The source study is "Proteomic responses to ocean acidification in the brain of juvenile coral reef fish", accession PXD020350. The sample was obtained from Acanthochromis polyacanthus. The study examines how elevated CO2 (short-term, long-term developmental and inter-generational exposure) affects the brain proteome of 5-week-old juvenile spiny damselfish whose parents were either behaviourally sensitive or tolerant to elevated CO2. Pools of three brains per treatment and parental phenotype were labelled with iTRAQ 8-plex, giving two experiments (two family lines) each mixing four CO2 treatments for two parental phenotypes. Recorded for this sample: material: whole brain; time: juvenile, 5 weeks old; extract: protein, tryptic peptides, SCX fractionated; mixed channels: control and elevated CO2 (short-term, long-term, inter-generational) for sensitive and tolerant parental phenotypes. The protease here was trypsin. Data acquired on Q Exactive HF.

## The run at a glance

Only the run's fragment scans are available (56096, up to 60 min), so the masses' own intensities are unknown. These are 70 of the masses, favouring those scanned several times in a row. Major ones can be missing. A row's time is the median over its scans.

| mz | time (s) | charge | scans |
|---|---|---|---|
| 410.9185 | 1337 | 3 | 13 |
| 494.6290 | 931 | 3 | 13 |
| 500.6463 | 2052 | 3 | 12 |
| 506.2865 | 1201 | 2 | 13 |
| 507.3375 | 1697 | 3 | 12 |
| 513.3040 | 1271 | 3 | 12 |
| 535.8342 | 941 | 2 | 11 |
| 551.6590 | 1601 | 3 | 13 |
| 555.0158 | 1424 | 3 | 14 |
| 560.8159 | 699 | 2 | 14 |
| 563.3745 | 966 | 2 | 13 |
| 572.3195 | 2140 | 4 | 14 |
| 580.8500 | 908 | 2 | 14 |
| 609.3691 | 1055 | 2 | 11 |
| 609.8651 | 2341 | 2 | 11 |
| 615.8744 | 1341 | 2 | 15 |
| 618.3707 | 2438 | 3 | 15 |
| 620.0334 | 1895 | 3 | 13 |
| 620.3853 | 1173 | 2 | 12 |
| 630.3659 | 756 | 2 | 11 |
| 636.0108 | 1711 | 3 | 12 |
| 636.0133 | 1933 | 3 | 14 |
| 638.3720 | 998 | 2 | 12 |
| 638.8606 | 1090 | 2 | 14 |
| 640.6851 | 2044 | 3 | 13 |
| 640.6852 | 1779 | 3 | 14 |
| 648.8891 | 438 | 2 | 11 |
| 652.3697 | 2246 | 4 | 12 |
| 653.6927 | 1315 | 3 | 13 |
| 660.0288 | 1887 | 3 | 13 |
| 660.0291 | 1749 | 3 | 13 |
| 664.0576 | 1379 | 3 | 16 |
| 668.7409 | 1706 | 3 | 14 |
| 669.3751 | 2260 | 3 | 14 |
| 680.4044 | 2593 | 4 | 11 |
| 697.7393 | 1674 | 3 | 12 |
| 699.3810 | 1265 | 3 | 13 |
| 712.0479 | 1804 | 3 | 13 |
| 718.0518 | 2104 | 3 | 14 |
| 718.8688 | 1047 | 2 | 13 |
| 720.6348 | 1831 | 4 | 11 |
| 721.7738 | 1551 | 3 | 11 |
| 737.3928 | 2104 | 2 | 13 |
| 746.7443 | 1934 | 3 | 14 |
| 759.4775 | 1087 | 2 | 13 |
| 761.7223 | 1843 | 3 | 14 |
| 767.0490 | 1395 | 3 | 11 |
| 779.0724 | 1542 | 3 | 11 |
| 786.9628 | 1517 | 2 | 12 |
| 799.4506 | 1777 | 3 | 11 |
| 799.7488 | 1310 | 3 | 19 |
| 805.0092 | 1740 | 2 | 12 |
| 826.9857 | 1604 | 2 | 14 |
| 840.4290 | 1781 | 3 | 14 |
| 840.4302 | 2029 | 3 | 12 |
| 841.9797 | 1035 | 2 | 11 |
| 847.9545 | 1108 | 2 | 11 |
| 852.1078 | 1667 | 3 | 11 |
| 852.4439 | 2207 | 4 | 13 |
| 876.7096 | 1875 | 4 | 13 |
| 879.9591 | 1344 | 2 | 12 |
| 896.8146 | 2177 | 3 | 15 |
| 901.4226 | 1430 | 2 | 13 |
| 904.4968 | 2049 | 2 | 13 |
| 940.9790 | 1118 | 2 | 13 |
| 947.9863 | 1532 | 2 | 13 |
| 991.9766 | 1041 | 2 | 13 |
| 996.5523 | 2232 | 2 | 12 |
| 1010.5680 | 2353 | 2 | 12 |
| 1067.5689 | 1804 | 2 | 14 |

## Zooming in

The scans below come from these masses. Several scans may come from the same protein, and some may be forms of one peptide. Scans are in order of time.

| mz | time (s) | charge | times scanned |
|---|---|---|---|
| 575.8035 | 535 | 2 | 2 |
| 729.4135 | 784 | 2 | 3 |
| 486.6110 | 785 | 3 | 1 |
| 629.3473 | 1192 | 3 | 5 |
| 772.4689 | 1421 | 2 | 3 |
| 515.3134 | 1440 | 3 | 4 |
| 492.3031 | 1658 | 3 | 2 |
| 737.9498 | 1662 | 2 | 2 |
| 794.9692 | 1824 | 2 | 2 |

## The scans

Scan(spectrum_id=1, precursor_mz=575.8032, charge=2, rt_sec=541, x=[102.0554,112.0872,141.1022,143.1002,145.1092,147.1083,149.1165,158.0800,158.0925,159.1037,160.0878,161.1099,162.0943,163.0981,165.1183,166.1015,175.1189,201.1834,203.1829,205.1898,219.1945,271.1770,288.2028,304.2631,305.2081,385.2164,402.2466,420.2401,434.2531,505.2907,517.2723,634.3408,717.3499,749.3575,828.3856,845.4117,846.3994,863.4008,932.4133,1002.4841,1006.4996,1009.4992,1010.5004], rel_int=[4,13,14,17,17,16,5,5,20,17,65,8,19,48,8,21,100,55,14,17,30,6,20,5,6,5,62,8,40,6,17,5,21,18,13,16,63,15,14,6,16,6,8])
Top hit: (itraq8)-EAEDNIR
Estimated confidence: firm
Alternative assignments: none found
Protein: Prefoldin subunit 1 (A0A3Q1EWD2)
Fragment matches:
* 175.1189 = y(1)
* 288.2028 = y(2)
* 402.2466 = y(3)
* 517.2723 = y(4)
* 717.3499 = y(6)
* 434.2531 = b(1)
* 505.2907 = b(2)
* 634.3408 = b(3)
* 749.3575 = b(4)
* 863.4008 = b(5)
* 158.0925 = y(1)-NH3
* 271.1770 = y(2)-NH3
* 385.2164 = y(3)-NH3
* 102.0554 = Imm-E
* 112.0872 = Imm-R-NH3

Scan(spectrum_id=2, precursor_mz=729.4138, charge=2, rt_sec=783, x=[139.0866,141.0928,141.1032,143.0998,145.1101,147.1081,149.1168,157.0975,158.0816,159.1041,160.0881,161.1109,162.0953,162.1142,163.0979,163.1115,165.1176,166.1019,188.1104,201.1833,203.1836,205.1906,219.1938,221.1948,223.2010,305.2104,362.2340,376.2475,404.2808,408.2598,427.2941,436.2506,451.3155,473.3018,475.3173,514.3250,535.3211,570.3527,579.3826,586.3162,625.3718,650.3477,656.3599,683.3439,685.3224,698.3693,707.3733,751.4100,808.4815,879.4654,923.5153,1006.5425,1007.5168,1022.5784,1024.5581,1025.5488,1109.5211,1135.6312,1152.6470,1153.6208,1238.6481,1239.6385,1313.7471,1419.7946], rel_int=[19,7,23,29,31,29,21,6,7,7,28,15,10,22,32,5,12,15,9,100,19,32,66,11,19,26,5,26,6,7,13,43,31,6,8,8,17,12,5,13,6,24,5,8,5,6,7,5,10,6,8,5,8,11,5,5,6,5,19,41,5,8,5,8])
Top hit: (itraq8)-MVDTQQK(itraq8)
Estimated confidence: firm
Alternative assignments: none found
Protein: Prefoldin subunit 1 (A0A3Q1EWD2)
Fragment matches:
* 451.3155 = y(1)
* 579.3826 = y(2)
* 808.4815 = y(4)
* 923.5153 = y(5)
* 1022.5784 = y(6)
* 436.2506 = b(1)
* 535.3211 = b(2)
* 650.3477 = b(3)
* 751.4100 = b(4)
* 879.4654 = b(5)
* 1007.5168 = b(6)
* 408.2598 = a(1)
* 305.2104 = intact tag

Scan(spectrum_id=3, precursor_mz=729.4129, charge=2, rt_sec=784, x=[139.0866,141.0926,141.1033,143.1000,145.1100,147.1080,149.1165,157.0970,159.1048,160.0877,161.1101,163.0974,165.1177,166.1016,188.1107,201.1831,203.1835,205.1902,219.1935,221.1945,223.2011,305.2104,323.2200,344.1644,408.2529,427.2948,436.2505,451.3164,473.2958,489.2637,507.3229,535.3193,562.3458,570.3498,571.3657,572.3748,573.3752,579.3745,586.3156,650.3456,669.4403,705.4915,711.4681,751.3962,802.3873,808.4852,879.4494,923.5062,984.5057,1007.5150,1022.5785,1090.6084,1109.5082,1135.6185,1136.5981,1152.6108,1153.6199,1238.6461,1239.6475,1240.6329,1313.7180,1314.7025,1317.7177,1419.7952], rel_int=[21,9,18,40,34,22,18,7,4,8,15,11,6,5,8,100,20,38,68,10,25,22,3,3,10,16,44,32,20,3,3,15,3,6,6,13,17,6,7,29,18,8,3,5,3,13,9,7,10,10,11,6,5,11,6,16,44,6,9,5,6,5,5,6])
Same precursor as scan 2 and at about the same time. The peaks in common include scan 2's b(4), b(5), b(6), y(1), y(2), y(4), y(5) and y(6).
Top hit: (itraq8)-MVDTQQK(itraq8)
Estimated confidence: firm
Alternative assignments: none found
Protein: Prefoldin subunit 1 (A0A3Q1EWD2)
Fragment matches:
* 451.3164 = y(1)
* 579.3745 = y(2)
* 808.4852 = y(4)
* 923.5062 = y(5)
* 1022.5785 = y(6)
* 436.2505 = b(1)
* 535.3193 = b(2)
* 650.3456 = b(3)
* 751.3962 = b(4)
* 879.4494 = b(5)
* 1007.5150 = b(6)
* 562.3458 = y(2)-NH3
* 408.2529 = a(1)
* 507.3229 = a(2)
* 305.2104 = intact tag

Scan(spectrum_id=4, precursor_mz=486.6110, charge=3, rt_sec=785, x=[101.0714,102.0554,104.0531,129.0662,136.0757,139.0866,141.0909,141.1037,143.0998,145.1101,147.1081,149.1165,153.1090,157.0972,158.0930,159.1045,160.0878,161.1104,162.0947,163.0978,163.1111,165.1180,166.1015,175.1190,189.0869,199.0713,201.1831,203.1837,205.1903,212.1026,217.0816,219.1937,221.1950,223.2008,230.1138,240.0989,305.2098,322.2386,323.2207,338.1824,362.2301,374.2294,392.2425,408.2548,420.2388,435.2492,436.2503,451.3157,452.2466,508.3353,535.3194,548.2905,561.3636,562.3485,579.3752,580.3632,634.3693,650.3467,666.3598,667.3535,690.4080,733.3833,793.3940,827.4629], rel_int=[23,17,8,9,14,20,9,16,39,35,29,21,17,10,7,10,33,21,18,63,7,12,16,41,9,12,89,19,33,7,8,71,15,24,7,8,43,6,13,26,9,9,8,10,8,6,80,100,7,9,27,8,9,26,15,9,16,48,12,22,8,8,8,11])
Same neutral mass as scan 3, at another charge and at about the same time. Recurring here: that scan's b(1), b(2), b(3), y(1) and y(2).
Top hit: (itraq8)-MVDTQQK(itraq8)
Estimated confidence: good
Alternative assignments: none found
Protein: Prefoldin subunit 1 (A0A3Q1EWD2)
Fragment matches:
* 451.3157 = y(1)
* 579.3752 = y(2)
* 436.2503 = b(1)
* 535.3194 = b(2)
* 650.3467 = b(3)
* 561.3636 = y(2)-H2O
* 562.3485 = y(2)-NH3
* 690.4080 = y(3)-NH3
* 733.3833 = b(4)-H2O
* 408.2548 = a(1)
* 101.0714 = Imm-Q
* 104.0531 = Imm-M
* 305.2098 = intact tag

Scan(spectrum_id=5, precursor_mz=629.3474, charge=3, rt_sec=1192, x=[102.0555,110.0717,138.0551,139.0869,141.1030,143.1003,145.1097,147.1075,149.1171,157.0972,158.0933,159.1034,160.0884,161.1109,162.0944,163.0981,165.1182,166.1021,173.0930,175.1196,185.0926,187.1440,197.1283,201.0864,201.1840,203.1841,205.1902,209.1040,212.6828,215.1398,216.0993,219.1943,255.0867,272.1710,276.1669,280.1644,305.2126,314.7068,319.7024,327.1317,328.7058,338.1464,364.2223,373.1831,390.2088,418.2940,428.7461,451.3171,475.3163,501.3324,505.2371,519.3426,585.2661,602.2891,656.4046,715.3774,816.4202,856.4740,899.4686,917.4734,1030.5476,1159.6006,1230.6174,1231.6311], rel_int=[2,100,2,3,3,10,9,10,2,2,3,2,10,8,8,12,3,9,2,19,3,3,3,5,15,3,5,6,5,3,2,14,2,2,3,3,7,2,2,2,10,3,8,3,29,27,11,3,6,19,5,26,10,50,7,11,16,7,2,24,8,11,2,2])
Top hit: (itraq8)-LTHAEITTLPDNTR
Estimated confidence: firm
Alternative assignments: none found
Protein: Prefoldin subunit 1 (A0A3Q1EWD2)
Fragment matches:
* 175.1196 = y(1)
* 276.1669 = y(2)
* 390.2088 = y(3)
* 505.2371 = y(4)
* 602.2891 = y(5)
* 715.3774 = y(6)
* 816.4202 = y(7)
* 917.4734 = y(8)
* 1030.5476 = y(9)
* 1159.6006 = y(10)
* 1230.6174 = y(11)
* 418.2940 = b(1)
* 519.3426 = b(2)
* 656.4046 = b(3)
* 328.7058 = b(3)++
* 364.2223 = b(4)++
* 856.4740 = b(5)
* 428.7461 = b(5)++
* 158.0933 = y(1)-NH3
* 373.1831 = y(3)-NH3
* 585.2661 = y(5)-NH3
* 899.4686 = y(8)-H2O
* 501.3324 = b(2)-H2O
* 319.7024 = b(3)-H2O++
* 173.0930 = int AE-CO
* 187.1440 = int IT-CO
* 197.1283 = int IT-H2O
* 201.0864 = int AE
* 209.1040 = int HA
* 215.1398 = int IT
* 216.0993 = int NT
* 327.1317 = int PDN
* 338.1464 = int HAE
* 102.0555 = Imm-E
* 110.0717 = Imm-H
* 305.2126 = intact tag
* 1231.6311 = y(11) isotope

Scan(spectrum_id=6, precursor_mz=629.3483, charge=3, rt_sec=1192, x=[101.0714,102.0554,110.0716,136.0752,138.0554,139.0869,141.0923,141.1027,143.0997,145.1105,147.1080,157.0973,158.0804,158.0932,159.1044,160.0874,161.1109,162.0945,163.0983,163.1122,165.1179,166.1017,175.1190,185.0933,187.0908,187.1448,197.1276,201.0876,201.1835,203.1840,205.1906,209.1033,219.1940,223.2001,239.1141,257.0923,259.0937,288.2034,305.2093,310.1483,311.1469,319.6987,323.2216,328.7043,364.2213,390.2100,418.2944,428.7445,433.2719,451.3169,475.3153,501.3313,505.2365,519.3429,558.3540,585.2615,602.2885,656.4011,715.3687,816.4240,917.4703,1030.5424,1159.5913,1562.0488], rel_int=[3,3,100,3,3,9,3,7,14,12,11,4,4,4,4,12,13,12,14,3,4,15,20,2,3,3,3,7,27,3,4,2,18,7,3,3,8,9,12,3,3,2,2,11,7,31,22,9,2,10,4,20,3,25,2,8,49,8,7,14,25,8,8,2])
Same precursor as scan 5 and at about the same time. Recurring here: that scan's y(3), y(4), y(5), y(6), y(7), y(8), y(9) and y(10).
Top hit: (itraq8)-LTHAEITTLPDNTR
Estimated confidence: firm
Alternative assignments: none found
Protein: Prefoldin subunit 1 (A0A3Q1EWD2)
Fragment matches:
* 175.1190 = y(1)
* 390.2100 = y(3)
* 505.2365 = y(4)
* 602.2885 = y(5)
* 715.3687 = y(6)
* 816.4240 = y(7)
* 917.4703 = y(8)
* 1030.5424 = y(9)
* 1159.5913 = y(10)
* 418.2944 = b(1)
* 519.3429 = b(2)
* 656.4011 = b(3)
* 328.7043 = b(3)++
* 364.2213 = b(4)++
* 428.7445 = b(5)++
* 158.0932 = y(1)-NH3
* 585.2615 = y(5)-NH3
* 501.3313 = b(2)-H2O
* 319.6987 = b(3)-H2O++
* 201.0876 = int AE
* 209.1033 = int HA
* 239.1141 = int TH
* 310.1483 = int THA
* 102.0554 = Imm-E
* 110.0716 = Imm-H
* 305.2093 = intact tag

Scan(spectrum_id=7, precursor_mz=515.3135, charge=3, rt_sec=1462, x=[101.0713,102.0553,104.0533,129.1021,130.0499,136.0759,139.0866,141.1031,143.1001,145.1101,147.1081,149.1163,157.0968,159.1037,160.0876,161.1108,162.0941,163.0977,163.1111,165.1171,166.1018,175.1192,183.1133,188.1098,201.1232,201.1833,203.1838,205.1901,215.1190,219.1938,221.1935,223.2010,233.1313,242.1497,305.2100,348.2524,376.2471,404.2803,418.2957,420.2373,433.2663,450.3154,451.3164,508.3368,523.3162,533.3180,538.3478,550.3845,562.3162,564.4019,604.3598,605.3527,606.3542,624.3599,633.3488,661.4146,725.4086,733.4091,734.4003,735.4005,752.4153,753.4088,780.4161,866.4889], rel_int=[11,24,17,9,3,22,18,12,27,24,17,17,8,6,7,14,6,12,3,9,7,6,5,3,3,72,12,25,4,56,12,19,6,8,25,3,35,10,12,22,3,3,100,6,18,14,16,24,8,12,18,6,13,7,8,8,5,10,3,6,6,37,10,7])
Top hit: (itraq8)-AFTELQVK(itraq8)
Estimated confidence: firm
Alternative assignments: none found
Protein: Prefoldin subunit 1 (A0A3Q1EWD2)
Fragment matches:
* 451.3164 = y(1)
* 550.3845 = y(2)
* 376.2471 = b(1)
* 523.3162 = b(2)
* 624.3599 = b(3)
* 753.4088 = b(4)
* 866.4889 = b(5)
* 661.4146 = y(3)-NH3
* 606.3542 = b(3)-H2O
* 735.4005 = b(4)-H2O
* 348.2524 = a(1)
* 725.4086 = a(4)
* 101.0713 = Imm-Q
* 102.0553 = Imm-E
* 305.2100 = intact tag

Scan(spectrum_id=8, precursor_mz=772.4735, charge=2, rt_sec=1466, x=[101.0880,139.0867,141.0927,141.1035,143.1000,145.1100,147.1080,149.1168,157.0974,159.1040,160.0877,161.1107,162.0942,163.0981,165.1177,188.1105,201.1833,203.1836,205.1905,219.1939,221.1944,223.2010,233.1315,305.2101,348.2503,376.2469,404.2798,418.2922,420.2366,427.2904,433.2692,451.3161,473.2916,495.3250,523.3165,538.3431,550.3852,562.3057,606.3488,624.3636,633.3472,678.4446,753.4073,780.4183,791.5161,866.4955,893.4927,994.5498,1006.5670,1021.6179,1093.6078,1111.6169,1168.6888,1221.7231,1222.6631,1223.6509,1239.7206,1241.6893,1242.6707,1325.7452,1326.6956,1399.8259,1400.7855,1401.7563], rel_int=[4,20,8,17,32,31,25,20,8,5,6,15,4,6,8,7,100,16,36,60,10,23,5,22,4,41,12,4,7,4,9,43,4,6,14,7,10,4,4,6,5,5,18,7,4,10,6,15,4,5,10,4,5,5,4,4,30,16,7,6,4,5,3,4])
Same neutral mass as scan 7, in a different charge state and at about the same time. Recurring here: scan 7's b(1), b(2), b(3), b(4), b(5), y(1) and y(2).
Top hit: (itraq8)-AFTELQVK(itraq8)
Estimated confidence: good
Alternative assignments: none found
Protein: Prefoldin subunit 1 (A0A3Q1EWD2)
Fragment matches:
* 451.3161 = y(1)
* 550.3852 = y(2)
* 678.4446 = y(3)
* 1021.6179 = y(6)
* 1168.6888 = y(7)
* 376.2469 = b(1)
* 523.3165 = b(2)
* 624.3636 = b(3)
* 753.4073 = b(4)
* 866.4955 = b(5)
* 994.5498 = b(6)
* 1093.6078 = b(7)
* 606.3488 = b(3)-H2O
* 348.2503 = a(1)
* 495.3250 = a(2)
* 305.2101 = intact tag

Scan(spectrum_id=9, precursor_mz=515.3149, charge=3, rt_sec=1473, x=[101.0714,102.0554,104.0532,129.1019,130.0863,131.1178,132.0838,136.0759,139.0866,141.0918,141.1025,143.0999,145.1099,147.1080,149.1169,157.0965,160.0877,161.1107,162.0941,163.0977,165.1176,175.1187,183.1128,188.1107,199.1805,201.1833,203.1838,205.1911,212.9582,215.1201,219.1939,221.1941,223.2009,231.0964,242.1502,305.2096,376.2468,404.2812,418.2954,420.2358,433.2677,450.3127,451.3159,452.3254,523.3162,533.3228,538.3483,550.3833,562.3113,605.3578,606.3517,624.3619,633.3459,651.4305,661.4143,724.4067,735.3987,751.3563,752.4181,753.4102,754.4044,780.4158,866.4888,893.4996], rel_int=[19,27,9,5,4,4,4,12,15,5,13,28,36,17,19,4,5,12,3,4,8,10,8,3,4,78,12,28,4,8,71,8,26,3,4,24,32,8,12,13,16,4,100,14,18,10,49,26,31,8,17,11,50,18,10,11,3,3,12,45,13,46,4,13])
The same precursor as scan 7 and at about the same time. The peaks in common include that scan's b(1), b(2), b(3), b(4), b(5), y(1) and y(2).
Top hit: (itraq8)-AFTELQVK(itraq8)
Estimated confidence: firm
Alternative assignments: none found
Protein: Prefoldin subunit 1 (A0A3Q1EWD2)
Fragment matches:
* 451.3159 = y(1)
* 550.3833 = y(2)
* 376.2468 = b(1)
* 523.3162 = b(2)
* 624.3619 = b(3)
* 753.4102 = b(4)
* 866.4888 = b(5)
* 661.4143 = y(3)-NH3
* 606.3517 = b(3)-H2O
* 735.3987 = b(4)-H2O
* 101.0714 = Imm-Q
* 102.0554 = Imm-E
* 305.2096 = intact tag

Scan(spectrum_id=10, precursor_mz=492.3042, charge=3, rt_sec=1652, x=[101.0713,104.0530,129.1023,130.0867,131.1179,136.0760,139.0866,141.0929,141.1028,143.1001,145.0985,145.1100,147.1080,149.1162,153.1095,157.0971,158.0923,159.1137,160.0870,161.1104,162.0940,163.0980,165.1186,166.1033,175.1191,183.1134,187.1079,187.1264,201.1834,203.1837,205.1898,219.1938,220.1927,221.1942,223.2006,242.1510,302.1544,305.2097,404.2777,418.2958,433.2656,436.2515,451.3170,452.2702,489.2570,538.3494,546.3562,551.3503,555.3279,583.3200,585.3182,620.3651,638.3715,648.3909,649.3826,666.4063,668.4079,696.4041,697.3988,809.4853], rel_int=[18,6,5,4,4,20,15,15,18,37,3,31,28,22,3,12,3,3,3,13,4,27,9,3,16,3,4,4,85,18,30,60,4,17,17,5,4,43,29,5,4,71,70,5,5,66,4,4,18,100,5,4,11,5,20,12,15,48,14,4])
Top hit: (itraq8)-MFILQSK(itraq8)
Estimated confidence: good
Alternative assignments: none found
Protein: Prefoldin subunit 1 (A0A3Q1EWD2)
Fragment matches:
* 451.3170 = y(1)
* 538.3494 = y(2)
* 666.4063 = y(3)
* 436.2515 = b(1)
* 583.3200 = b(2)
* 696.4041 = b(3)
* 809.4853 = b(4)
* 648.3909 = y(3)-H2O
* 649.3826 = y(3)-NH3
* 555.3279 = a(2)
* 668.4079 = a(3)
* 101.0713 = Imm-Q
* 104.0530 = Imm-M
* 305.2097 = intact tag

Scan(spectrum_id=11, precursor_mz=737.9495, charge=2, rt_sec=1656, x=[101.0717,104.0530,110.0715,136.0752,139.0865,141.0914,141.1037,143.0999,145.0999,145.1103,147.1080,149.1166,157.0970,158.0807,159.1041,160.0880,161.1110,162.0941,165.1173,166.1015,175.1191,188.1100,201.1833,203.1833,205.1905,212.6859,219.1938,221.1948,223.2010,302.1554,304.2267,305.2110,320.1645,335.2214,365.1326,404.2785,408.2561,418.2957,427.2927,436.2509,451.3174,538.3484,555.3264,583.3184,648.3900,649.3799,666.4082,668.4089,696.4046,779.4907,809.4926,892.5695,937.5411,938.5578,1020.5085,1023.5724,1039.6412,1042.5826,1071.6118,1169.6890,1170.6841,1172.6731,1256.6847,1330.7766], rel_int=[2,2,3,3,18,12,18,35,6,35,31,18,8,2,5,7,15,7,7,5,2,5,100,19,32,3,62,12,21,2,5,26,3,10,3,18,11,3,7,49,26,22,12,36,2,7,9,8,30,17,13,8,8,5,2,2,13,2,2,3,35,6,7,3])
The same neutral mass as scan 10, in a different charge state and at about the same time. Shared peaks include that scan's b(1), b(2), b(3), b(4), y(1), y(2) and y(3).
Top hit: (itraq8)-MFILQSK(itraq8)
Estimated confidence: firm
Alternative assignments: none found
Protein: Prefoldin subunit 1 (A0A3Q1EWD2)
Fragment matches:
* 451.3174 = y(1)
* 538.3484 = y(2)
* 666.4082 = y(3)
* 779.4907 = y(4)
* 892.5695 = y(5)
* 1039.6412 = y(6)
* 436.2509 = b(1)
* 583.3184 = b(2)
* 696.4046 = b(3)
* 809.4926 = b(4)
* 937.5411 = b(5)
* 648.3900 = y(3)-H2O
* 649.3799 = y(3)-NH3
* 408.2561 = a(1)
* 555.3264 = a(2)
* 668.4089 = a(3)
* 101.0717 = Imm-Q
* 104.0530 = Imm-M
* 305.2110 = intact tag

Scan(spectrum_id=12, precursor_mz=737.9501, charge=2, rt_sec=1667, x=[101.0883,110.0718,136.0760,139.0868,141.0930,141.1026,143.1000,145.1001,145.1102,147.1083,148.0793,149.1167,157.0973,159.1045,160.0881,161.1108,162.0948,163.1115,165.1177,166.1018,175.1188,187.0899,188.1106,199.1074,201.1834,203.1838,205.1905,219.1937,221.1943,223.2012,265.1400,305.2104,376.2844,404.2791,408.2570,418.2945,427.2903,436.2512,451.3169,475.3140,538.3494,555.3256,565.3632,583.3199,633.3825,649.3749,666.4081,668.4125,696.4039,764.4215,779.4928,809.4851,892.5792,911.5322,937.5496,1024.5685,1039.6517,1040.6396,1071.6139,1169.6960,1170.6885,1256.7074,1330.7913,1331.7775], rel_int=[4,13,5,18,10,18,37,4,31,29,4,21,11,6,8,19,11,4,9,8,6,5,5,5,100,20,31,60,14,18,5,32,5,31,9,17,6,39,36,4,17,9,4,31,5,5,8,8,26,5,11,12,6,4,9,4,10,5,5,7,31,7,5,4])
The same precursor as scan 11 and at about the same time. Shared peaks include that scan's b(4), b(5), y(1), y(2), y(3), y(4), y(5) and y(6).
Top hit: (itraq8)-MFILQSK(itraq8)
Estimated confidence: firm
Alternative assignments: none found
Protein: Prefoldin subunit 1 (A0A3Q1EWD2)
Fragment matches:
* 451.3169 = y(1)
* 538.3494 = y(2)
* 666.4081 = y(3)
* 779.4928 = y(4)
* 892.5792 = y(5)
* 1039.6517 = y(6)
* 436.2512 = b(1)
* 583.3199 = b(2)
* 696.4039 = b(3)
* 809.4851 = b(4)
* 937.5496 = b(5)
* 1024.5685 = b(6)
* 649.3749 = y(3)-NH3
* 408.2570 = a(1)
* 555.3256 = a(2)
* 668.4125 = a(3)
* 305.2104 = intact tag

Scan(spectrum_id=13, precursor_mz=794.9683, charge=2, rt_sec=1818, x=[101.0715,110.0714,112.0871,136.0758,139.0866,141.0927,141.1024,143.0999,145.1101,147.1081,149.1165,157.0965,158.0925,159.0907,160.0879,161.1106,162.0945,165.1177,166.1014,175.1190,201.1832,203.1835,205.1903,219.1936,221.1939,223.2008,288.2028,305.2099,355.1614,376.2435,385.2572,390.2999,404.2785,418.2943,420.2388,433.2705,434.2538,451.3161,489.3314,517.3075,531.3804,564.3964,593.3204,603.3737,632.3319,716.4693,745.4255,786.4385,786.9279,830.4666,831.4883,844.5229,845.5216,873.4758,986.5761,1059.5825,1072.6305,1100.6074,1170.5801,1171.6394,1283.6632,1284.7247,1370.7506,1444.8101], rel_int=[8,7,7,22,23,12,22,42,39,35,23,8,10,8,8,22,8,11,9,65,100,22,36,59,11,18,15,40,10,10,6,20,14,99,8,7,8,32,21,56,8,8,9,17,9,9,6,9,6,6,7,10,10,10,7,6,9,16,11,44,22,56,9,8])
Top hit: (itraq8)-LANLQIDQLTR
Estimated confidence: firm
Alternative assignments: none found
Protein: Prefoldin subunit 1 (A0A3Q1EWD2)
Fragment matches:
* 175.1190 = y(1)
* 517.3075 = y(4)
* 632.3319 = y(5)
* 745.4255 = y(6)
* 873.4758 = y(7)
* 986.5761 = y(8)
* 1100.6074 = y(9)
* 1171.6394 = y(10)
* 418.2943 = b(1)
* 489.3314 = b(2)
* 603.3737 = b(3)
* 716.4693 = b(4)
* 844.5229 = b(5)
* 1072.6305 = b(7)
* 158.0925 = y(1)-NH3
* 390.2999 = a(1)
* 101.0715 = Imm-Q
* 112.0871 = Imm-R-NH3
* 305.2099 = intact tag
* 845.5216 = b(5) isotope

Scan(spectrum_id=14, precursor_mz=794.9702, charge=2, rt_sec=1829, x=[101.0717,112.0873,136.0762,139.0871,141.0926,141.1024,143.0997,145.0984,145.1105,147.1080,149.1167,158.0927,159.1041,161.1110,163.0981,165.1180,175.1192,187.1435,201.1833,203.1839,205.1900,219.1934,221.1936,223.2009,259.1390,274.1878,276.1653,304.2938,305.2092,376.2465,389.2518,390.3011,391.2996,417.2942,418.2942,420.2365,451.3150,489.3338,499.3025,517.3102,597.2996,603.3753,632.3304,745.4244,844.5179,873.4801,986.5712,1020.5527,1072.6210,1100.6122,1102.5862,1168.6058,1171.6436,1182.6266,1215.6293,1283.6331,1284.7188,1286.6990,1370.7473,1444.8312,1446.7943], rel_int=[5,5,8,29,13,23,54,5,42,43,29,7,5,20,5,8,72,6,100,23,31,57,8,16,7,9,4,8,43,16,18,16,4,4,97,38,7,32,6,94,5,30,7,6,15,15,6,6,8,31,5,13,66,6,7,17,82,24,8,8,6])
Same precursor as scan 13 and at about the same time. The peaks in common include that scan's y(1), y(4), y(5), y(6), y(7), y(8), y(9) and y(10).
Top hit: (itraq8)-LANLQIDQLTR
Estimated confidence: firm
Alternative assignments: none found
Protein: Prefoldin subunit 1 (A0A3Q1EWD2)
Fragment matches:
* 175.1192 = y(1)
* 276.1653 = y(2)
* 389.2518 = y(3)
* 517.3102 = y(4)
* 632.3304 = y(5)
* 745.4244 = y(6)
* 873.4801 = y(7)
* 986.5712 = y(8)
* 1100.6122 = y(9)
* 1171.6436 = y(10)
* 418.2942 = b(1)
* 489.3338 = b(2)
* 603.3753 = b(3)
* 844.5179 = b(5)
* 1072.6210 = b(7)
* 158.0927 = y(1)-NH3
* 259.1390 = y(2)-NH3
* 499.3025 = y(4)-H2O
* 390.3011 = a(1)
* 101.0717 = Imm-Q
* 112.0873 = Imm-R-NH3

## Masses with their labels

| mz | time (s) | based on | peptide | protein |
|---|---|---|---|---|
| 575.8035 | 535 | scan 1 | (itraq8)-EAEDNIR | Prefoldin subunit 1 (A0A3Q1EWD2) |
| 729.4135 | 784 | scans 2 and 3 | (itraq8)-MVDTQQK(itraq8) | Prefoldin subunit 1 (A0A3Q1EWD2) |
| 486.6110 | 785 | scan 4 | (itraq8)-MVDTQQK(itraq8) | Prefoldin subunit 1 (A0A3Q1EWD2) |
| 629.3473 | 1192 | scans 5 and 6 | (itraq8)-LTHAEITTLPDNTR | Prefoldin subunit 1 (A0A3Q1EWD2) |
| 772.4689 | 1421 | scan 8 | (itraq8)-AFTELQVK(itraq8) | Prefoldin subunit 1 (A0A3Q1EWD2) |
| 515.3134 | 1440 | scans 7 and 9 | (itraq8)-AFTELQVK(itraq8) | Prefoldin subunit 1 (A0A3Q1EWD2) |
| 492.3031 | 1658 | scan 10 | (itraq8)-MFILQSK(itraq8) | Prefoldin subunit 1 (A0A3Q1EWD2) |
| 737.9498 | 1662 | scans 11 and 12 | (itraq8)-MFILQSK(itraq8) | Prefoldin subunit 1 (A0A3Q1EWD2) |
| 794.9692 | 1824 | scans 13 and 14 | (itraq8)-LANLQIDQLTR | Prefoldin subunit 1 (A0A3Q1EWD2) |

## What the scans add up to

- Scans 1, 2, 3, 4, 5, 6, 7, 8, 9, 10, 11, 12, 13 and 14: 6 peptides of Prefoldin subunit 1 (A0A3Q1EWD2). These scans cover residues 12-26, 29-39, 46-59, 67-73 and 135-141 of its 150 residues.